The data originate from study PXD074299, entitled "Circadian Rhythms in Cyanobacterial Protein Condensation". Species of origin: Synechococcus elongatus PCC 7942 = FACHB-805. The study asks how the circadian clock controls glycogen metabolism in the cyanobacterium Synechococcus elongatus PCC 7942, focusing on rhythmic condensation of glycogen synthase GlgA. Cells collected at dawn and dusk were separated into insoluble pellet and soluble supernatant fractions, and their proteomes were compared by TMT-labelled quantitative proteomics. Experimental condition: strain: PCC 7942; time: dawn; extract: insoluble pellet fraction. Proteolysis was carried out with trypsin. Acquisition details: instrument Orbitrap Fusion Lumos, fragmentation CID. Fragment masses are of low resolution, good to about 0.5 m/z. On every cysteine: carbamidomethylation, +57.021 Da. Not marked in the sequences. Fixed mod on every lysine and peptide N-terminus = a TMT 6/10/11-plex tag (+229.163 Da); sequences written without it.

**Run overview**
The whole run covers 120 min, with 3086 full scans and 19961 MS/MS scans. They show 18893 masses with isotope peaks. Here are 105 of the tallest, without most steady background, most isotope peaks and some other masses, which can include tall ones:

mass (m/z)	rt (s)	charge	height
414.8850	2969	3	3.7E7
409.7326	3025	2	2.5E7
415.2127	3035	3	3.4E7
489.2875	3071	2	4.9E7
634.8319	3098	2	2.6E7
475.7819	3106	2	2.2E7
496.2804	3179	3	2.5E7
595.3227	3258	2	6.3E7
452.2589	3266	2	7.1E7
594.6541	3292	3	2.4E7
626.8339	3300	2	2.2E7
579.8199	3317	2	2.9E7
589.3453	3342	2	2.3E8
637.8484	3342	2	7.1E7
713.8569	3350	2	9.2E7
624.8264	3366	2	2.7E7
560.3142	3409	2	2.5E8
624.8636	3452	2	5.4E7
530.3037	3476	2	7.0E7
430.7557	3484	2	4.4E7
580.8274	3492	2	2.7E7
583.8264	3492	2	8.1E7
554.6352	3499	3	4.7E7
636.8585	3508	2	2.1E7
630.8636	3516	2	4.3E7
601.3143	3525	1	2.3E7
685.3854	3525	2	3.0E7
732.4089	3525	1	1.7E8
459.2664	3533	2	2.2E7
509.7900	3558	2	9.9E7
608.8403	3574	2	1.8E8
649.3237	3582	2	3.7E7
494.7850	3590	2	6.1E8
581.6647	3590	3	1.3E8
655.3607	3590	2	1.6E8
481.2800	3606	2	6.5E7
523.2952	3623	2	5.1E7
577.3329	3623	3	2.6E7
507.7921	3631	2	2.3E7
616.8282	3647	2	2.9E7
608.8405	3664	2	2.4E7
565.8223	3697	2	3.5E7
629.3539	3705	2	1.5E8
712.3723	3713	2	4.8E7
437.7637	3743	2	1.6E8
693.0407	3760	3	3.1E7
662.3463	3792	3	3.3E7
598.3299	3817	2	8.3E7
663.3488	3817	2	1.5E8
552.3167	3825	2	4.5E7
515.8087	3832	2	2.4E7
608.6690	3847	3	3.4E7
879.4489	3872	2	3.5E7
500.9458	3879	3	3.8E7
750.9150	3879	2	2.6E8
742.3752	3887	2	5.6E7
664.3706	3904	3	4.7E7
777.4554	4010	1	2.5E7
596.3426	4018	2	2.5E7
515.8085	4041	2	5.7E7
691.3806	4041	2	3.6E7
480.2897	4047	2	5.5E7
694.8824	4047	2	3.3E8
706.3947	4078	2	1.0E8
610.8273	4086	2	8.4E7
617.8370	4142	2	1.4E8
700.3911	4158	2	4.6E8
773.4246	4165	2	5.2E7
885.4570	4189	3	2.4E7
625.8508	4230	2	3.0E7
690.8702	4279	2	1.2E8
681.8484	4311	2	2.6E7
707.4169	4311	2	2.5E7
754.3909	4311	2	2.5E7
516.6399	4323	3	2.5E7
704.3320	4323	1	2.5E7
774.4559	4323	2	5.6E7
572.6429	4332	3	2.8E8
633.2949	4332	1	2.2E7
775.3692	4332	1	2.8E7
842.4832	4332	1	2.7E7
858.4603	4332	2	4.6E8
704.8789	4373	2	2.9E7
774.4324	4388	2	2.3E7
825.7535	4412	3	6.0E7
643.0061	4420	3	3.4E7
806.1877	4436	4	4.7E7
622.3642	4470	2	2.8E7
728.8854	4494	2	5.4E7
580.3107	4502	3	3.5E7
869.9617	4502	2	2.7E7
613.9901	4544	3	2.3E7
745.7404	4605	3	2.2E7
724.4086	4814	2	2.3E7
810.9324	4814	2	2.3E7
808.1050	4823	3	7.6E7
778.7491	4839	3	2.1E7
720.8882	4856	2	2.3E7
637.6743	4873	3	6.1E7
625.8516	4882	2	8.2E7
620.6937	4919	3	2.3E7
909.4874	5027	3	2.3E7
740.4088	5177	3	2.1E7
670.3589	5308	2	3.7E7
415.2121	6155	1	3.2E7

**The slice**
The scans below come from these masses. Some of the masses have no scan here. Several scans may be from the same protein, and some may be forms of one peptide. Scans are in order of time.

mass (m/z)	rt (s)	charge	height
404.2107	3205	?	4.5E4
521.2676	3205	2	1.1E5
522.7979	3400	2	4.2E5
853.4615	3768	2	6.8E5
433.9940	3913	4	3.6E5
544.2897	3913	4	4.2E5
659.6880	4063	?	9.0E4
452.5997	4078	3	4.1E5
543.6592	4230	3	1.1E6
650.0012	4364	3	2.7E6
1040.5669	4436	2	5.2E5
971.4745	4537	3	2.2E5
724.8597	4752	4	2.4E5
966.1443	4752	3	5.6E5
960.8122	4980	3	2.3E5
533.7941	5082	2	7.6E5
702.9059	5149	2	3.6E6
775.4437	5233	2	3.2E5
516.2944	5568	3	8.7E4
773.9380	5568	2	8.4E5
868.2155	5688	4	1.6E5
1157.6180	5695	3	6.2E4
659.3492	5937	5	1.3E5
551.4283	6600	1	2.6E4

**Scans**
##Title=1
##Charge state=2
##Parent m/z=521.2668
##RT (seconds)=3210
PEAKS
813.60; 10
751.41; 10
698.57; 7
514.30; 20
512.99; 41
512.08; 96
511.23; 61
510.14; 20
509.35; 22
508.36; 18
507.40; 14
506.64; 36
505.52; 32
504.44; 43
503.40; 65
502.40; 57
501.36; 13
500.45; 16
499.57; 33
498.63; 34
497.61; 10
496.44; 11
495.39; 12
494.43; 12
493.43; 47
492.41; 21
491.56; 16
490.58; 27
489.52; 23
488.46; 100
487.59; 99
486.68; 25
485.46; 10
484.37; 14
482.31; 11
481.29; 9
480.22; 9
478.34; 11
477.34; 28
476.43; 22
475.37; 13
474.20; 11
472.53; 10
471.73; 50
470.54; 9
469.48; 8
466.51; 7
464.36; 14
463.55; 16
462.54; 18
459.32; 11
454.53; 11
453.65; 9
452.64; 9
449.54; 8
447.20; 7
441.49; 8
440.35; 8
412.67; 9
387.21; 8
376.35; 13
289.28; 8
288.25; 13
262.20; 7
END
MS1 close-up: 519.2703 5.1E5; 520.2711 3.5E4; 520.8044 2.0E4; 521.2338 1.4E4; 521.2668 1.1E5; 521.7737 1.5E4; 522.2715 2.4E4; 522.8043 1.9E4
Putative peptide: unidentified

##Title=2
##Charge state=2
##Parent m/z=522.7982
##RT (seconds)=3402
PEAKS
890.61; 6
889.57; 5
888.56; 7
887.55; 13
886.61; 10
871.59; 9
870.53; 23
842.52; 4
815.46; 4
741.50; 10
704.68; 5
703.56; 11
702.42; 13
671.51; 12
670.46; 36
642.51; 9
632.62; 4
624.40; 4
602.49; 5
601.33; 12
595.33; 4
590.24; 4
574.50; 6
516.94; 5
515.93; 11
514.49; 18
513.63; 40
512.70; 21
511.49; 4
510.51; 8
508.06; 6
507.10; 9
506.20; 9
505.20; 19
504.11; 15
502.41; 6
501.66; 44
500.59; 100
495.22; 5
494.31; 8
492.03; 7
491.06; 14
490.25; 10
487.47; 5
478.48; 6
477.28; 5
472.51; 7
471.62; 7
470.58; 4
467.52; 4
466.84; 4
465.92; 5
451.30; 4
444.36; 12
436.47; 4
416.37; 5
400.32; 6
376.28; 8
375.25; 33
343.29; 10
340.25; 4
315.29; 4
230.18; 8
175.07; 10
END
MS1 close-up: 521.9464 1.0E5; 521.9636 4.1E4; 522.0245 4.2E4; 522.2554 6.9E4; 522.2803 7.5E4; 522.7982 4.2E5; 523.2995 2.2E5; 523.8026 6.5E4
Putative peptide: LTPEAER (prob. 99%)
Source protein: Nitrogen assimilation regulatory protein (Synpcc7942_1527, Q31N12)
Labelled peaks:
- 175.07: y1
- 315.29: a1
- 343.29: b1
- 375.25: y3
- 376.28: y3 13C
- 416.37: a2
- 444.36: b2
- 513.63: p-H2O(2+)
- 601.33: y5
- 602.49: y5 13C
- 670.46: b4
- 671.51: b4 13C
- 702.42: y6
- 741.50: b5
- 842.52: a6
- 870.53: b6
- 871.59: b6 13C

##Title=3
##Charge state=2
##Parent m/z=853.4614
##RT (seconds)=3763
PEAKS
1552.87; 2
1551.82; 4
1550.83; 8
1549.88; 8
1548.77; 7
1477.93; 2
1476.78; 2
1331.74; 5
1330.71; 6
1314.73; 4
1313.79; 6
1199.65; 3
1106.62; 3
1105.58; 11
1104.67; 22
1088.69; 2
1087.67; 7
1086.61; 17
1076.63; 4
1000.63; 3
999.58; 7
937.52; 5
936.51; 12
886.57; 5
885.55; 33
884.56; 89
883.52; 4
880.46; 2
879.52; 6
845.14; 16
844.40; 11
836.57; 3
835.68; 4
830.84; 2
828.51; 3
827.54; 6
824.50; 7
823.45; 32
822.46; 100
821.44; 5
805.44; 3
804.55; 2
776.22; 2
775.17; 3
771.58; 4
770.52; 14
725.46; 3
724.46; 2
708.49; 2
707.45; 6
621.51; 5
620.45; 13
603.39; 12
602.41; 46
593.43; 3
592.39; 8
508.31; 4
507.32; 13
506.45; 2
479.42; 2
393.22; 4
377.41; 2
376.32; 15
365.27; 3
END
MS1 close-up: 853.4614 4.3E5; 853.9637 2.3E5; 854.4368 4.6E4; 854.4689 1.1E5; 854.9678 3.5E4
Putative peptide: unidentified

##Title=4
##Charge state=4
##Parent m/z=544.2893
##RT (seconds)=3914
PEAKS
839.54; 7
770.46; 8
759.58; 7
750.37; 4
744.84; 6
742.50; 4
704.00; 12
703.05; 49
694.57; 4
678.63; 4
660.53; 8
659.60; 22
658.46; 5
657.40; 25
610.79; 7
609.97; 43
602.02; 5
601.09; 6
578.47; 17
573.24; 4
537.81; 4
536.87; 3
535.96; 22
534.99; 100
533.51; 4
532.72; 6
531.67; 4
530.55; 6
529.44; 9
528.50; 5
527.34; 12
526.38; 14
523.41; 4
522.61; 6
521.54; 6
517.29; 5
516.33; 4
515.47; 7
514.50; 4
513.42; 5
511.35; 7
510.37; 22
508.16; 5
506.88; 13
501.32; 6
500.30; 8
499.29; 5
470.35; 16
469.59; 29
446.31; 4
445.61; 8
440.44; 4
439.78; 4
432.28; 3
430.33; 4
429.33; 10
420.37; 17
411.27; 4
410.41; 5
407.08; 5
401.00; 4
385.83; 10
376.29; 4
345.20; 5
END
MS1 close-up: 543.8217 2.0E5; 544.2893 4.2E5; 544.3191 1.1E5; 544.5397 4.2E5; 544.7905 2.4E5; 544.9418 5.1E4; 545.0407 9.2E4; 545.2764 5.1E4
Putative peptide: AGADIISVQAEACPHLHR (prob. 99%)
Source protein: Ribulose-phosphate 3-epimerase (rpe, Q31QN3)
Labelled peaks:
- 429.33: b3
- 430.33: b3 13C
- 506.88: y13(3+)
- 510.37: y8(2+)
- 526.38: b4-H2O
- 578.47: b10(2+)
- 609.97: y10(2+)
- 657.40: b5
- 658.46: b5 13C
- 659.60: y11(2+) or y5
- 703.05: y12(2+)
- 770.46: b6

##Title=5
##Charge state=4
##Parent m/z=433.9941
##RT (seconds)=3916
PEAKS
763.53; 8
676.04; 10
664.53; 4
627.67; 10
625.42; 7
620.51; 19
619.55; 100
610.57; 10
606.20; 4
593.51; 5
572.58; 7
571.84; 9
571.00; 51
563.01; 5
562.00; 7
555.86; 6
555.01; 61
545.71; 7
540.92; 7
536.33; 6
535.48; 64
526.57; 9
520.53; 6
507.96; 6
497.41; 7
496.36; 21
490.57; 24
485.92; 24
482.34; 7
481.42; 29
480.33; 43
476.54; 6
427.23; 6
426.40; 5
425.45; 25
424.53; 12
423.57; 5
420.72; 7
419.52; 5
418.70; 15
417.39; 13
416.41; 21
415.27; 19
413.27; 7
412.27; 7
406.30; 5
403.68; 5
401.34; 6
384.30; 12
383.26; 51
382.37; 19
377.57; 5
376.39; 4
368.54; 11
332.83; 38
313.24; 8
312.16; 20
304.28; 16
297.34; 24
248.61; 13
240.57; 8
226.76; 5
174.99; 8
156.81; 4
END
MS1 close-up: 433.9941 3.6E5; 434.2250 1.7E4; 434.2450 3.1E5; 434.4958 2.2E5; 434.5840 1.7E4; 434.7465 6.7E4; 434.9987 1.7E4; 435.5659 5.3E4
Putative peptide: IHLAVSEEELAHR (prob. 99%)
Source protein: Dihydroxy-acid dehydratase (ilvD, Q31QL1)
Labelled peaks:
- 174.99: y1
- 297.34: b3(2+)
- 312.16: y2
- 332.83: b4(2+)
- 382.37: b5(2+)
- 383.26: y3
- 384.30: y3 13C
- 418.70: y11(3+)
- 480.33: b2
- 485.92: y8(2+)
- 490.57: b7(2+)
- 496.36: y4
- 497.41: y4 13C
- 535.48: y9(2+)
- 555.01: b8(2+)
- 571.00: y10(2+)
- 593.51: b3
- 610.57: b9-H2O(2+)
- 619.55: b9(2+)
- 625.42: y5
- 627.67: y11(2+)
- 664.53: b4
- 676.04: b10(2+)
- 763.53: b5

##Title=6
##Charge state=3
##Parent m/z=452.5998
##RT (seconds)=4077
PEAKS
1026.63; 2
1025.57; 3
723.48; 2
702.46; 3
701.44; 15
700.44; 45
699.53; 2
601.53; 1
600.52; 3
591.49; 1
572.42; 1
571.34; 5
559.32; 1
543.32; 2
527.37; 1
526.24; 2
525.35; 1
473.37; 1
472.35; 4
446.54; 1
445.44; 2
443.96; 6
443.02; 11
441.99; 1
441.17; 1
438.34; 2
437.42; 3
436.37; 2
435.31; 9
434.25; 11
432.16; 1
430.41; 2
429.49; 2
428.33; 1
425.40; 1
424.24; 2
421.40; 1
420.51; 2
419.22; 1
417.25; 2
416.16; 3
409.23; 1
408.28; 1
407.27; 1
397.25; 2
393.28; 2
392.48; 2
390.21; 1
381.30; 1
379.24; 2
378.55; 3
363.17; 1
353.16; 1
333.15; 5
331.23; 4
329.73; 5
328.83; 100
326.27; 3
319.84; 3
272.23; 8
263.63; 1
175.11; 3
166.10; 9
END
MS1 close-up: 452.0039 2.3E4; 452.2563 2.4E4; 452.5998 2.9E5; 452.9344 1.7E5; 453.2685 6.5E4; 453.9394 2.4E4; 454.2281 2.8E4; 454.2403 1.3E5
Putative peptide: IEIDIPN[Deamidated]RR (prob. 99%)
Source protein: Dihydroxy-acid dehydratase (ilvD, Q31QL1)
Labelled peaks:
- 166.10: y2(2+)
- 175.11: y1
- 272.23: y4(2+)
- 328.83: y5(2+)
- 331.23: y2
- 443.02: y7(2+)
- 472.35: b2
- 473.37: b2 13C
- 543.32: y4
- 700.44: b4
- 701.44: b4 13C
- 1025.57: b7
- 1026.63: b7 13C

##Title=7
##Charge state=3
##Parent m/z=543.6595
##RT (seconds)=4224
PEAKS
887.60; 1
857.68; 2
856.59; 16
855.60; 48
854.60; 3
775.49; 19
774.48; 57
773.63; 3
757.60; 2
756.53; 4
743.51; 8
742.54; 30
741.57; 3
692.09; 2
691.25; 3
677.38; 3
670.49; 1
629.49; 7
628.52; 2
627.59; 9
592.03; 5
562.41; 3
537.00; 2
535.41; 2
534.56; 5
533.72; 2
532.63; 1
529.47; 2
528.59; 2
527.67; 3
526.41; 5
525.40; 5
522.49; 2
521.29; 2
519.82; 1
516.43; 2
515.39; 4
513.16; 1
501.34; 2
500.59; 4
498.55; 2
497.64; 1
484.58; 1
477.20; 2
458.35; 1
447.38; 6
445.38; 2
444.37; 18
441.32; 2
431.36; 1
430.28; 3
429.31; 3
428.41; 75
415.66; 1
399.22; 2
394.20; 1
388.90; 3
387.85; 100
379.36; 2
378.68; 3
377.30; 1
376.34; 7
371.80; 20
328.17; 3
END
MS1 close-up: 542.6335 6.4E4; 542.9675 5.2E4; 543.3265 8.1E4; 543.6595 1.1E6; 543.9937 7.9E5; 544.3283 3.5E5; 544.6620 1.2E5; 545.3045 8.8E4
Putative peptide: unknown

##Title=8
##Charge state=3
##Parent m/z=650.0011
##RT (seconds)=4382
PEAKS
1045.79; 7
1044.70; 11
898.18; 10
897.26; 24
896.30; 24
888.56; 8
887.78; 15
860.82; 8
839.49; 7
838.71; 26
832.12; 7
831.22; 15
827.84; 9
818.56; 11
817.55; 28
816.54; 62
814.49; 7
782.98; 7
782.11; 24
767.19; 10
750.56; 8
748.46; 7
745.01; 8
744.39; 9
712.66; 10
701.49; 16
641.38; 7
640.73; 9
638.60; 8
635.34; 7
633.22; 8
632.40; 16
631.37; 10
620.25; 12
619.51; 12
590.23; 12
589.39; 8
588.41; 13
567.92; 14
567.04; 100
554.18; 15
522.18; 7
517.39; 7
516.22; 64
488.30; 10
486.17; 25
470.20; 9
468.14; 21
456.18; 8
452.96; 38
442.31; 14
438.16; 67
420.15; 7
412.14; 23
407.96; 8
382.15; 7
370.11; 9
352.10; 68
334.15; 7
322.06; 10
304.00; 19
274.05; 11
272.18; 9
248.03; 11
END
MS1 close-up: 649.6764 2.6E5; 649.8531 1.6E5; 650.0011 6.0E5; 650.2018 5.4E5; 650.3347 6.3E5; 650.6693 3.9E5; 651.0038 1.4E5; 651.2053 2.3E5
Putative peptide: WTALDLDRENGCIR (prob. 99%)
Source protein: Dihydroxy-acid dehydratase (ilvD, Q31QL1)
Labelled peaks:
- 452.96: y7(2+)
- 488.30: y4-NH3
- 567.04: y9(2+)
- 588.41: b3
- 619.51: y5
- 701.49: b4
- 748.46: y6
- 767.19: y13(2+)
- 816.54: b5
- 817.55: b5 13C
- 831.22: b12(2+)
- 887.78: b13(2+)
- 1044.70: b7
- 1045.79: b7 13C

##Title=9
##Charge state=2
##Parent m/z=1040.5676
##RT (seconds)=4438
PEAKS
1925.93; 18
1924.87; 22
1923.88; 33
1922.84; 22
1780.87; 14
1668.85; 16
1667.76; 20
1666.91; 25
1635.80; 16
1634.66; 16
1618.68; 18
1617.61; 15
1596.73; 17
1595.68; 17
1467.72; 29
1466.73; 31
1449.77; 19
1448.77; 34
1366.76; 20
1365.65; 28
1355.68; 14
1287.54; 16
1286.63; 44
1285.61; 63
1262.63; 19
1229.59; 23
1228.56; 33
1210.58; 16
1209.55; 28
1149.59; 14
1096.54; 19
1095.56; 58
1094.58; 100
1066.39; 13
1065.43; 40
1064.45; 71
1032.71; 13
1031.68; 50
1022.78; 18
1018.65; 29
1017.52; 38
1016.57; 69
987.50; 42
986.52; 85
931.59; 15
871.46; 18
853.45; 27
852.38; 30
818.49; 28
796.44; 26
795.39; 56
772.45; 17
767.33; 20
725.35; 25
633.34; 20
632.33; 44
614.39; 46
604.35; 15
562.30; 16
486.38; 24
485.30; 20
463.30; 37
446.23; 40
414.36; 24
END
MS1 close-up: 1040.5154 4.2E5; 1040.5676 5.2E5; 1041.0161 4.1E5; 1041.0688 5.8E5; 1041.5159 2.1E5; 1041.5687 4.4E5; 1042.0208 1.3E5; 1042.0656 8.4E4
Putative peptide: AIAETGVDYISSSAPITR (prob. 90%)
Source protein: Probable nicotinate-nucleotide pyrophosphorylase [carboxylating] (Synpcc7942_0951, Q31PN8)
Labelled peaks:
- 414.36: b2
- 485.30: b3
- 486.38: y4
- 614.39: b4
- 772.45: b6
- 818.49: y8
- 871.46: b7
- 931.59: y9
- 986.52: b8
- 987.50: b8 13C
- 1031.68: p-H2O(2+)
- 1094.58: y10
- 1095.56: y10 13C
- 1149.59: b9
- 1209.55: y11
- 1210.58: y11 13C
- 1262.63: b10
- 1365.65: y13
- 1366.76: y13 13C
- 1466.73: y14
- 1467.72: y14 13C
- 1595.68: y15
- 1596.73: y15 13C
- 1666.91: y16
- 1667.76: y16 13C

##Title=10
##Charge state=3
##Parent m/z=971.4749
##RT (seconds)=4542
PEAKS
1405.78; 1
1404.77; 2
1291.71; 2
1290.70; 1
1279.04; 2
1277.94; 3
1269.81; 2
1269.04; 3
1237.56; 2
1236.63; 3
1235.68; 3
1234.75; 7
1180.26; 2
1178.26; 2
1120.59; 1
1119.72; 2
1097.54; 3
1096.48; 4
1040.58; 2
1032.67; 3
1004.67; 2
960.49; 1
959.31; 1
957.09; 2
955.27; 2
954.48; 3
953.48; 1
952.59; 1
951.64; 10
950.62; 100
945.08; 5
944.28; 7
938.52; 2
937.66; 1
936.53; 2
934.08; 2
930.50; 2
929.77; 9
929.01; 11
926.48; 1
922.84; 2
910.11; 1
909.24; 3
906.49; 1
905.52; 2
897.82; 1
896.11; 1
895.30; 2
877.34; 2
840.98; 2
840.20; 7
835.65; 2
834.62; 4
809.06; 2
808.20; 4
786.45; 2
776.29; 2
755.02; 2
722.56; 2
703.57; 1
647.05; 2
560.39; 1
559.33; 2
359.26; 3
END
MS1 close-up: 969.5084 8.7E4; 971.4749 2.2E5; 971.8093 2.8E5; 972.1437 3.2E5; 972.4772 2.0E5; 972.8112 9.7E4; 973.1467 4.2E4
Putative peptide: EFNTIAVDDGIAM[Oxidation]GHGGM[Oxidation]LYSLPSR (prob. 99%)
Source protein: Dihydroxy-acid dehydratase (ilvD, Q31QL1)
Labelled peaks:
- 559.33: y5
- 722.56: y6
- 834.62: b5
- 840.20: y16(2+)
- 905.52: b6
- 906.49: b6 13C
- 909.24: b15(2+)
- 1004.67: b7
- 1119.72: b8
- 1120.59: b8 13C
- 1234.75: b9
- 1235.68: b9 13C
- 1290.70: y12

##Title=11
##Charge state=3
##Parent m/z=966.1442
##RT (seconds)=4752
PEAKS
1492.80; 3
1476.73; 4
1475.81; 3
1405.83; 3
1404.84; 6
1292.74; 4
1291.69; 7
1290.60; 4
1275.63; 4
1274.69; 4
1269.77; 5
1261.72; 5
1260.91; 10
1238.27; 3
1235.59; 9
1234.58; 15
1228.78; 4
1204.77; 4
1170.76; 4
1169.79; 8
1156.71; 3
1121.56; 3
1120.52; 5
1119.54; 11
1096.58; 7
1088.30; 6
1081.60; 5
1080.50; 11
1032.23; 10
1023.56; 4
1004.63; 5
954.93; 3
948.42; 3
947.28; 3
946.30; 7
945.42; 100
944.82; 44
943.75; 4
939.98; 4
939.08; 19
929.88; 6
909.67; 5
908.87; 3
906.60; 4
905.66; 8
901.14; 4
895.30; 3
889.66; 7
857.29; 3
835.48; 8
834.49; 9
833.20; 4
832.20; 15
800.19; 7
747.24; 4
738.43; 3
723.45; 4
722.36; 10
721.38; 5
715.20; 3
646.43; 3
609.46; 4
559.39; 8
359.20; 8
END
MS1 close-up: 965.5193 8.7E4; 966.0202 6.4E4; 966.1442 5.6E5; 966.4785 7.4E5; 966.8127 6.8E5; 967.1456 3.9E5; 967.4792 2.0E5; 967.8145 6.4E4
Against scan 10, this peptide measures about 15.99 Da lighter. Recurring here: scan 10's b5, b6, b7, b8, b9, b15(2+), y5 and y6. Shifted by that mass, divided by the ion's charge: that scan's y16(2+) to 832.20.
Putative peptide: EFNTIAVDDGIAM[Oxidation]GHGGMLYSLPSR (prob. 95%); EFNTIAVDDGIAMGHGGM[Oxidation]LYSLPSR (prob. 5%)
Source protein: Dihydroxy-acid dehydratase (ilvD, Q31QL1)
Labelled peaks (best match):
- 359.20: y3 or b1
- 559.39: y5
- 609.46: y11(2+)
- 721.38: b4
- 722.36: y6
- 723.45: y6 13C
- 832.20: y16(2+)
- 834.49: b5
- 835.48: y7
- 889.66: y17(2+)
- 905.66: b6
- 906.60: b6 13C
- 908.87: b15(2+)
- 1004.63: b7
- 1023.56: y9
- 1032.23: y20(2+)
- 1080.50: y10
- 1081.60: y10 13C
- 1119.54: b8
- 1120.52: b8 13C
- 1169.79: b20(2+)
- 1234.58: b9
- 1235.59: b9 13C
- 1291.69: b10
- 1292.74: b10 13C
- 1404.84: b11
- 1405.83: b11 13C
- 1475.81: b12
- 1492.80: y14

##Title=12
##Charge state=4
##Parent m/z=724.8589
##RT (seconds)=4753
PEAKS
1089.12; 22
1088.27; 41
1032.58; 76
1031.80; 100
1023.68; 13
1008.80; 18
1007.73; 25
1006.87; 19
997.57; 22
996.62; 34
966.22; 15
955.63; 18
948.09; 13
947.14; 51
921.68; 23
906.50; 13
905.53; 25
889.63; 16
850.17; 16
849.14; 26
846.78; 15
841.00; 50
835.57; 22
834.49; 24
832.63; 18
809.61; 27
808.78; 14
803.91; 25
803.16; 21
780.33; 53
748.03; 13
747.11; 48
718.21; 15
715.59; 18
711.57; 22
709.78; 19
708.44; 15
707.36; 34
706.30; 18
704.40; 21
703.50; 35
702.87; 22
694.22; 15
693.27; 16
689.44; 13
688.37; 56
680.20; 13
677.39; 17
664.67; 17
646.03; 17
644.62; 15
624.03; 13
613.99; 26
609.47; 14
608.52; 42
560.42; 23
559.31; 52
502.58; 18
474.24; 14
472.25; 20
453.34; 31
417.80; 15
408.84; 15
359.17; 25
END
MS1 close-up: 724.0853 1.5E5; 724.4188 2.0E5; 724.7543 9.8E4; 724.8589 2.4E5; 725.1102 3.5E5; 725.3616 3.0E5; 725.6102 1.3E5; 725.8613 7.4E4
The same neutral mass as scan 11, in a different charge state and at about the same time. A modification may sit on another residue here, which would move the fragments between the two sites. Recurring here: scan 11's b5, b6, y5 and y17(2+).
Putative peptide: EFNTIAVDDGIAMGHGGM[Oxidation]LYSLPSR (prob. 60%); EFNTIAVDDGIAM[Oxidation]GHGGMLYSLPSR (prob. 40%)
Source protein: Dihydroxy-acid dehydratase (ilvD, Q31QL1)
Labelled peaks (best match):
- 359.17: y3
- 472.25: y4
- 559.31: y5
- 560.42: y5 13C
- 646.03: y12(2+)
- 688.37: y20(3+)
- 711.57: y13(2+)
- 747.11: y14(2+)
- 832.63: b14(2+)
- 834.49: b5
- 889.63: y17(2+)
- 905.53: b6
- 906.50: b6 13C
- 947.14: y18(2+)
- 996.62: y19(2+)
- 1031.80: b18(2+) or y20(2+)
- 1088.27: b19(2+)

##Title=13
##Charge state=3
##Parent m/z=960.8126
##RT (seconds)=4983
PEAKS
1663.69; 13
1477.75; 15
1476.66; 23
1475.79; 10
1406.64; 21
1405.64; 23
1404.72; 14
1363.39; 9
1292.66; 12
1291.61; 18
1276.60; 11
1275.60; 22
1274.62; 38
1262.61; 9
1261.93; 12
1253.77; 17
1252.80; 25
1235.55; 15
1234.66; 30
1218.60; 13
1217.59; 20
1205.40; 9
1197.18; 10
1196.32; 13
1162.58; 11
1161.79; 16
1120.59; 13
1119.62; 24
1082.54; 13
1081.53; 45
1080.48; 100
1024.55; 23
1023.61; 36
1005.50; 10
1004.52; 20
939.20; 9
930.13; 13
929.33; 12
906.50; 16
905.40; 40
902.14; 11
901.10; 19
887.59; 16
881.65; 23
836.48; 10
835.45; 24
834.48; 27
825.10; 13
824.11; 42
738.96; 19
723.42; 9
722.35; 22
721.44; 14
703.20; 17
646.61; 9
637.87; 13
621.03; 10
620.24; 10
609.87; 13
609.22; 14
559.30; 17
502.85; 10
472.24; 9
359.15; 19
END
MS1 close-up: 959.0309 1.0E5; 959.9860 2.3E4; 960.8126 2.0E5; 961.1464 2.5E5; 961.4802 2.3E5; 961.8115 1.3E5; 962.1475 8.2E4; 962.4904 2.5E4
Relative to scan 11, the neutral mass is about 15.99 Da lighter. The peaks in common include that scan's b9, b10, b11, b12, y5, y6, y7 and y10. Shifted by that mass, divided by the ion's charge: scan 11's b15(2+) to 901.10, b20(2+) to 1161.79, y14 to 1476.66, y16(2+) to 824.11, y17(2+) to 881.65.
Putative peptide: EFNTIAVDDGIAMGHGGMLYSLPSR (prob. 99%)
Source protein: Dihydroxy-acid dehydratase (ilvD, Q31QL1)
Labelled peaks:
- 359.15: y3 or b1
- 472.24: y4
- 559.30: y5
- 620.24: b3
- 637.87: y12(2+)
- 721.44: b4
- 722.35: y6
- 723.42: y6 13C
- 738.96: y14(2+)
- 824.11: y16(2+)
- 834.48: b5
- 835.45: y7
- 836.48: y7 13C
- 881.65: y17(2+)
- 901.10: b15(2+)
- 905.40: b6
- 906.50: b6 13C
- 929.33: b16(2+)
- 939.20: y18(2+)
- 1004.52: b7
- 1023.61: b18(2+) or y9
- 1080.48: y10
- 1081.53: y10 13C
- 1119.62: b8
- 1120.59: b8 13C
- 1161.79: b20(2+)
- 1217.59: y11
- 1218.60: y11 13C
- 1234.66: b9
- 1235.55: b9 13C
- 1252.80: b22-H2O(2+) or y24-H2O(2+)
- 1261.93: y24(2+) or b22(2+)
- 1274.62: y12
- 1275.60: y12 13C
- 1291.61: b10
- 1292.66: b10 13C
- 1404.72: b11
- 1405.64: y13
- 1406.64: y13 13C
- 1475.79: b12
- 1476.66: y14
- 1477.75: y14 13C
- 1663.69: b14

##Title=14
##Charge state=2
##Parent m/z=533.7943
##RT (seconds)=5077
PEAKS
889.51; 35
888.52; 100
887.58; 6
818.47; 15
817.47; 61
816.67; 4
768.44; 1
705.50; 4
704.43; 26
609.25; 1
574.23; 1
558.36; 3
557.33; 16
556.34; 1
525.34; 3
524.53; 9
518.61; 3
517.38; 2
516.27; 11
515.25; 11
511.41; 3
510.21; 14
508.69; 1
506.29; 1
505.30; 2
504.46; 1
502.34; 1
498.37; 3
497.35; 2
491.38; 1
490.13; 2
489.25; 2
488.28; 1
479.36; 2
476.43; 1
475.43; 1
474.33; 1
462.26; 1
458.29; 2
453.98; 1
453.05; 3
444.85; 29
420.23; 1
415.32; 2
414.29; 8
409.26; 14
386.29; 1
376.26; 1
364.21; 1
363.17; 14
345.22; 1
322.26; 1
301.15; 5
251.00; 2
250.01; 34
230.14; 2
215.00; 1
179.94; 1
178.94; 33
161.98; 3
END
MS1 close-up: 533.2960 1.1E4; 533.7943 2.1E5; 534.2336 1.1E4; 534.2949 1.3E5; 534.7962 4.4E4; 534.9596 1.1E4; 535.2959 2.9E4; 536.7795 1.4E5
Putative peptide: DIVFLAC (prob. 99%)
Source protein: Acetylglutamate kinase (argB, Q6V1L5)
Labelled peaks:
- 161.98: y1-NH3
- 178.94: y1
- 250.01: y2
- 363.17: y3
- 364.21: y3 13C
- 510.21: y4
- 524.53: p-H2O(2+)
- 557.33: b3
- 558.36: b3 13C
- 704.43: b4
- 705.50: b4 13C
- 817.47: b5
- 818.47: b5 13C
- 888.52: b6
- 889.51: b6 13C

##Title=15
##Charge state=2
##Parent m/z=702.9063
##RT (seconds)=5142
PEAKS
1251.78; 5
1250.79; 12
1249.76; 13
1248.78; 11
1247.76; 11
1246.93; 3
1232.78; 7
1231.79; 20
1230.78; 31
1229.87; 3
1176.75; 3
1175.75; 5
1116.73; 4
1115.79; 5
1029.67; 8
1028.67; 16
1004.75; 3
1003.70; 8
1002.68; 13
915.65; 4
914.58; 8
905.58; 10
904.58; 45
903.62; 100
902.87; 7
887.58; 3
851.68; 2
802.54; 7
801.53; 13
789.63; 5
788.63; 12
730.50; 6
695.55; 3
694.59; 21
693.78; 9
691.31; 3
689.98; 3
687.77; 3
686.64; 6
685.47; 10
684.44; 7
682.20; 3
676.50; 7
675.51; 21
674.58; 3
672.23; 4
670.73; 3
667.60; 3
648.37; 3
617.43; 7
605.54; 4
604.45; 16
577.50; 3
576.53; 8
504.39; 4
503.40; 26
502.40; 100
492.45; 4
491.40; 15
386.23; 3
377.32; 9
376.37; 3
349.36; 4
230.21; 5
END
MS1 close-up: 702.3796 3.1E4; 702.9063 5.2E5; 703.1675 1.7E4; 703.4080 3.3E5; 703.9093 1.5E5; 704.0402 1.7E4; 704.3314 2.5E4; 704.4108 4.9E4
Putative peptide: FNLAIDVIDR (prob. 99%)
Source protein: Probable phosphoketolase (Synpcc7942_2080, Q31LF9)
Labelled peaks:
- 349.36: a1
- 377.32: b1
- 386.23: y3-NH3
- 491.40: b2
- 492.45: b2 13C
- 502.40: y4
- 503.40: y4 13C
- 576.53: a3
- 604.45: b3
- 605.54: b3 13C
- 617.43: y5
- 675.51: b4
- 676.50: b4 13C
- 693.78: p-H2O(2+)
- 730.50: y6
- 788.63: b5
- 789.63: b5 13C
- 801.53: y7
- 802.54: y7 13C
- 903.62: b6
- 904.58: b6 13C
- 914.58: y8
- 915.65: y8 13C
- 1002.68: b7
- 1003.70: b7 13C
- 1028.67: y9
- 1029.67: y9 13C
- 1115.79: b8
- 1116.73: b8 13C
- 1230.78: b9
- 1231.79: b9 13C

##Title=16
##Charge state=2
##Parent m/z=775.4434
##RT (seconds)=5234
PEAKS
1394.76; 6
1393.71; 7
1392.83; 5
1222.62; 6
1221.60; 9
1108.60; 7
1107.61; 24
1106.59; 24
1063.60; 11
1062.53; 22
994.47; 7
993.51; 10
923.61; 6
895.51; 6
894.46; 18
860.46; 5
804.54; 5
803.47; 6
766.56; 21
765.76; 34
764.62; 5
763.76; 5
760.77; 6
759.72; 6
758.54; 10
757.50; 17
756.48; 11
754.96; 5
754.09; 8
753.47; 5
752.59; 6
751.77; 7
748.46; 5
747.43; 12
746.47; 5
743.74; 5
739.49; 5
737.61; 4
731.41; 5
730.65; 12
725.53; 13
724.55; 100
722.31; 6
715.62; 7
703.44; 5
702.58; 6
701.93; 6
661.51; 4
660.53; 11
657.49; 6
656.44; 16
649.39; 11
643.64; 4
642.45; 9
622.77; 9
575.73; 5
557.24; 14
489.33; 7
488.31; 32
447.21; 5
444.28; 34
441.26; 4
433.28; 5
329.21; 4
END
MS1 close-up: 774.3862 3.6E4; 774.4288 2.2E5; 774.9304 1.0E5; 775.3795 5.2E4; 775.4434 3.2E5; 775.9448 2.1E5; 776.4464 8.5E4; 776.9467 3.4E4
Putative peptide: VDLVFGSN[Deamidated]SILR (prob. 98%)
Source protein: Catalase-peroxidase (katG, Q31MN3)
Labelled peaks:
- 329.21: b1
- 444.28: b2
- 488.31: y4
- 489.33: y4 13C
- 557.24: b3
- 656.44: b4
- 657.49: b4 13C
- 747.43: y7
- 748.46: y7 13C
- 803.47: b5
- 860.46: b6
- 894.46: y8
- 895.51: y8 13C
- 993.51: y9
- 994.47: y9 13C
- 1062.53: b8
- 1063.60: b8 13C
- 1106.59: y10
- 1221.60: y11
- 1222.62: y11 13C

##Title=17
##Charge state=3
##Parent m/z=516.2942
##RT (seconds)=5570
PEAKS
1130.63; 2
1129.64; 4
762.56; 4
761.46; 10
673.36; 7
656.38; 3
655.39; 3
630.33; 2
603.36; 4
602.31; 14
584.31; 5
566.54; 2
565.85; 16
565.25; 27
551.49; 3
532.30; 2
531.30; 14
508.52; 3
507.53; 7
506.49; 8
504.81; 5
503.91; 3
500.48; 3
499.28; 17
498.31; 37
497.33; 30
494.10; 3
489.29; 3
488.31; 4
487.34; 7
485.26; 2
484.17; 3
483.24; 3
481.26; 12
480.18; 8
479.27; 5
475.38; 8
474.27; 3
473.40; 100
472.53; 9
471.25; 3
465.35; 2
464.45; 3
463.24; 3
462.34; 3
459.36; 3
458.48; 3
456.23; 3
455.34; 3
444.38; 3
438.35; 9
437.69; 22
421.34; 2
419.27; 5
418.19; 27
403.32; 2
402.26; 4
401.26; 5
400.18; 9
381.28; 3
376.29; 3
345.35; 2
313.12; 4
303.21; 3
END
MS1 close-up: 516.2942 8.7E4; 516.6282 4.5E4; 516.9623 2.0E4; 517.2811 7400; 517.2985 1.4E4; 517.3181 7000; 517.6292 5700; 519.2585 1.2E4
Putative peptide: ALFAELAAIPSQS (prob. 90%)
Source protein: 2-succinyl-5-enolpyruvyl-6-hydroxy-3-cyclohexene-1-carboxylate synthase (menD, Q31NA4)
Labelled peaks:
- 303.21: y3-H2O
- 400.18: y4-H2O
- 418.19: y4
- 419.27: y4 13C
- 437.69: b6(2+)
- 473.40: b7(2+)
- 531.30: y5
- 532.30: y5 13C
- 565.25: b9(2+)
- 584.31: y6-H2O
- 602.31: y6
- 603.36: y6 13C
- 655.39: y7-H2O
- 673.36: y7
- 761.46: b5
- 762.56: b5 13C
- 1129.64: b9
- 1130.63: b9 13C

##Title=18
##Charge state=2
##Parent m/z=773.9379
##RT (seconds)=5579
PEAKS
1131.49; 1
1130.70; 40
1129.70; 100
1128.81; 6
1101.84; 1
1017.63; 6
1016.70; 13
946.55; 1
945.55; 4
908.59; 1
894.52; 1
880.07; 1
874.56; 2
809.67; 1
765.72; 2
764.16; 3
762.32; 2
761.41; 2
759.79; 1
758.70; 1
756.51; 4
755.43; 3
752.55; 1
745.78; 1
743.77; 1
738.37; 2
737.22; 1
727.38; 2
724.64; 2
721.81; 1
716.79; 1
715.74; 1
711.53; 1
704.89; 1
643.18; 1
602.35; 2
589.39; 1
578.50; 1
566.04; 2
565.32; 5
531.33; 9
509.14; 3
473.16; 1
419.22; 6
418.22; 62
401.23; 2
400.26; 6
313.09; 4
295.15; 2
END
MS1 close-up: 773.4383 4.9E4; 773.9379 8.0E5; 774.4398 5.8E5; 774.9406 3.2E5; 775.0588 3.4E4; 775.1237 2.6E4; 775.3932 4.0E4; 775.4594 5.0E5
The same neutral mass as scan 17, at another charge and at about the same time. Recurring here: that scan's b5, b9, y4 and y5.
Putative peptide: ALFAELAAIPSQS (prob. 90%)
Source protein: 2-succinyl-5-enolpyruvyl-6-hydroxy-3-cyclohexene-1-carboxylate synthase (menD, Q31NA4)
Labelled peaks:
- 400.26: y4-H2O
- 418.22: y4
- 419.22: y4 13C
- 531.33: y5
- 761.41: b5
- 874.56: b6
- 945.55: b7
- 946.55: b7 13C
- 1016.70: b8
- 1017.63: b8 13C
- 1129.70: b9
- 1130.70: b9 13C

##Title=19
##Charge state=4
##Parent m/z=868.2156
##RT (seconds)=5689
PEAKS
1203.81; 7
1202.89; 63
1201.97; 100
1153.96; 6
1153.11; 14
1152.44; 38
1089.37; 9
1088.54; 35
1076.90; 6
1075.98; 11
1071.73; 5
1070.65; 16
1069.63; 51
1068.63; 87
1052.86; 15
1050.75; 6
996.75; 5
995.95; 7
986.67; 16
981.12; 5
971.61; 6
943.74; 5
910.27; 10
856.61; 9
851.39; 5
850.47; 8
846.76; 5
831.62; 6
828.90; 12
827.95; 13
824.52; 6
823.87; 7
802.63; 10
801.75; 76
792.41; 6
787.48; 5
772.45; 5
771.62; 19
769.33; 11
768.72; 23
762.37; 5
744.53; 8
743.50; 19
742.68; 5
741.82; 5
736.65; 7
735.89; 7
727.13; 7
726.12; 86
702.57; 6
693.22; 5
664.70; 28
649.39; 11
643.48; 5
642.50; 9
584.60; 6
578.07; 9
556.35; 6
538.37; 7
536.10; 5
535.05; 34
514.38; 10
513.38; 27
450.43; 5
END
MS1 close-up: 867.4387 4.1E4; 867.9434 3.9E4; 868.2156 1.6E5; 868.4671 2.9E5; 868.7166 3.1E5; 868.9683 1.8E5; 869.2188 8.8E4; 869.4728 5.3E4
Putative peptide: QWQQAETAVQAAIAQHLAQVPDLTEPGIAR (prob. 90%)
Source protein: 2-succinyl-5-enolpyruvyl-6-hydroxy-3-cyclohexene-1-carboxylate synthase (menD, Q31NA4)
Labelled peaks:
- 513.38: y5
- 514.38: y5 13C
- 535.05: y10(2+)
- 642.50: y6
- 643.48: y6 13C
- 743.50: y7
- 744.53: y7 13C
- 771.62: b12(2+)
- 856.61: y8
- 971.61: y9
- 1052.86: b17(2+)
- 1068.63: y10
- 1069.63: y10 13C
- 1088.54: b18(2+)
- 1152.44: b19(2+)
- 1201.97: b20(2+)

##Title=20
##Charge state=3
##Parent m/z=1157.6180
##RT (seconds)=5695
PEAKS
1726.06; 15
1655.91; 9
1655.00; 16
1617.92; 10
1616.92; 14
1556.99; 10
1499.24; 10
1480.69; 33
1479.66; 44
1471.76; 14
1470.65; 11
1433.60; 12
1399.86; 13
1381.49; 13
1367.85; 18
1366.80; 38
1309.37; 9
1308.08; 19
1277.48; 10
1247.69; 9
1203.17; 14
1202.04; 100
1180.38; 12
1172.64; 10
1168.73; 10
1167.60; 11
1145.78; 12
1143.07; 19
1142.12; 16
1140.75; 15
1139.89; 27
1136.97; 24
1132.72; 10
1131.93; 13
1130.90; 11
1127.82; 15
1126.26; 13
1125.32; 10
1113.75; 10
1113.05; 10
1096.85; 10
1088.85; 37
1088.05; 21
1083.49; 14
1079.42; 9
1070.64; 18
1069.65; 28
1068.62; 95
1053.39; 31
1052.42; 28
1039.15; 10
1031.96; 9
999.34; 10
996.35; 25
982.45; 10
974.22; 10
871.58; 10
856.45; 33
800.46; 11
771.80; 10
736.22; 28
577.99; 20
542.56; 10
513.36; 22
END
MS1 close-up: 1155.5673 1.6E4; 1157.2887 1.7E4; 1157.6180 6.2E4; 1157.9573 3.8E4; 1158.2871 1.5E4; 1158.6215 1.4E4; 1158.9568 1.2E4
Putative peptide: QWQQAETAVQAAIAQHLAQVPDLTEPGIAR at M+1 (prob. 90%); QWQQAETAVQAAIAQHLAQ[Deamidated]VPDLTEPGIAR (prob. 10%)
Source protein: 2-succinyl-5-enolpyruvyl-6-hydroxy-3-cyclohexene-1-carboxylate synthase (menD, Q31NA4)
Labelled peaks (best match):
- 513.36: y5
- 800.46: b4
- 856.45: y8
- 871.58: b5
- 982.45: b6-H2O
- 996.35: b16(2+)
- 1068.62: y10
- 1069.65: y10 13C
- 1083.49: b7-H2O
- 1088.05: b18(2+)
- 1167.60: y11
- 1168.73: y11 13C
- 1172.64: b8
- 1202.04: b20(2+)
- 1308.08: b22(2+)
- 1366.80: y13
- 1367.85: y13 13C
- 1399.86: b10 or y27(2+)
- 1470.65: b11 or b25-H2O(2+)
- 1479.66: y14 or b25(2+)
- 1616.92: y15
- 1617.92: y15 13C
- 1655.00: b13
- 1655.91: b13 13C
- 1726.06: b14

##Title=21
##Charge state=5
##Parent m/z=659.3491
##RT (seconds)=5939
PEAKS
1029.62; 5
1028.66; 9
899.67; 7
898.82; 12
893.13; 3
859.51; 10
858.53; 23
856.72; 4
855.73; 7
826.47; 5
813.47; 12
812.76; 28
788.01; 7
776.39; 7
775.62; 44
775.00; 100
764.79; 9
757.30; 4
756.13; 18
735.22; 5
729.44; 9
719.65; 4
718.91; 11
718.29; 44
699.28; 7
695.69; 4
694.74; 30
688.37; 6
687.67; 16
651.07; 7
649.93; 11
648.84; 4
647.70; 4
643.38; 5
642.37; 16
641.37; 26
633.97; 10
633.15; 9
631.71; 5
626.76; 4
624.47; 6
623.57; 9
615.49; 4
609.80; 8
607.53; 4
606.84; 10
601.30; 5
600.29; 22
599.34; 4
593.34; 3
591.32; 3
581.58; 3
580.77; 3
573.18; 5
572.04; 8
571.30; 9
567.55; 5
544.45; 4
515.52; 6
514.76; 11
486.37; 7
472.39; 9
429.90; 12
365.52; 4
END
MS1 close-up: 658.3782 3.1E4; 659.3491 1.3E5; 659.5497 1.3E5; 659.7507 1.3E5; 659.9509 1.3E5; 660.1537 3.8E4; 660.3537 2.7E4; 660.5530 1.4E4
Putative peptide: EIQEELGIAIAVGDHLISVDHTYTHFR (prob. 99%)
Source protein: Adenine DNA glycosylase (Synpcc7942_0673, Q31QG4)
Labelled peaks:
- 472.39: b2
- 600.29: b3 or y15(3+)
- 633.15: y16(3+)
- 694.74: y18(3+)
- 718.29: y19(3+)
- 729.44: b4
- 756.13: y20(3+)
- 775.00: y21(3+)
- 812.76: y22(3+)
- 813.47: y13(2+)
- 858.53: b5
- 859.51: b5 13C
- 898.82: y24(3+)
- 1028.66: b7
- 1029.62: b7 13C

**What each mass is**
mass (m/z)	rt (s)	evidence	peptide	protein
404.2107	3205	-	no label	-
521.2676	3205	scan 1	no label	-
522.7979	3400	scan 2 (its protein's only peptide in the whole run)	LTPEAER	Nitrogen assimilation regulatory protein (Q31N12) (rests on one peptide)
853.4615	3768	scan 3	no label	-
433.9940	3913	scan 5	IHLAVSEEELAHR	ilvD
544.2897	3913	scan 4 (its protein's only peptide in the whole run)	AGADIISVQAEACPHLHR	rpe (rests on one peptide)
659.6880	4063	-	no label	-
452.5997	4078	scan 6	IEIDIPN[Deamidated]RR	ilvD
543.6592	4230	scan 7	no label	-
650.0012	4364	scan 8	WTALDLDRENGCIR	ilvD
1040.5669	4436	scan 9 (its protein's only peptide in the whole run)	AIAETGVDYISSSAPITR	Probable nicotinate-nucleotide pyrophosphorylase [carboxylating] (Q31PN8) (rests on one peptide)
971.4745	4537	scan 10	EFNTIAVDDGIAM[Oxidation]GHGGM[Oxidation]LYSLPSR	ilvD
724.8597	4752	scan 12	EFNTIAVDDGIAMGHGGM[Oxidation]LYSLPSR (site uncertain)	ilvD
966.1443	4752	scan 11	EFNTIAVDDGIAM[Oxidation]GHGGMLYSLPSR (site uncertain)	ilvD
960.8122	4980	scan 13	EFNTIAVDDGIAMGHGGMLYSLPSR	ilvD
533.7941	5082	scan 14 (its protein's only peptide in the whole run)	DIVFLAC	argB (rests on one peptide)
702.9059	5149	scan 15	FNLAIDVIDR	Synpcc7942_2080
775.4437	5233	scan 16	VDLVFGSN[Deamidated]SILR	katG
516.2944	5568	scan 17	ALFAELAAIPSQS	menD
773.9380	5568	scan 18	ALFAELAAIPSQS	menD
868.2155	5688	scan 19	QWQQAETAVQAAIAQHLAQVPDLTEPGIAR	menD
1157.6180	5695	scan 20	QWQQAETAVQAAIAQHLAQVPDLTEPGIAR at M+1	menD
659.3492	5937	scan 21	EIQEELGIAIAVGDHLISVDHTYTHFR	Adenine DNA glycosylase (Q31QG4)
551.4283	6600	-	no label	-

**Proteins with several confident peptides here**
- Scans 5, 6, 8, 10, 11, 12 and 13: 4 peptides of Dihydroxy-acid dehydratase (ilvD, Q31QL1). These scans cover residues 73-97, 398-411 and 548-569 of its 619 residues.
- Scans 17, 18, 19 and 20: 2 peptides of 2-succinyl-5-enolpyruvyl-6-hydroxy-3-cyclohexene-1-carboxylate synthase (menD, Q31NA4). These scans cover residues 366-395 and 570-582 of its 582 residues.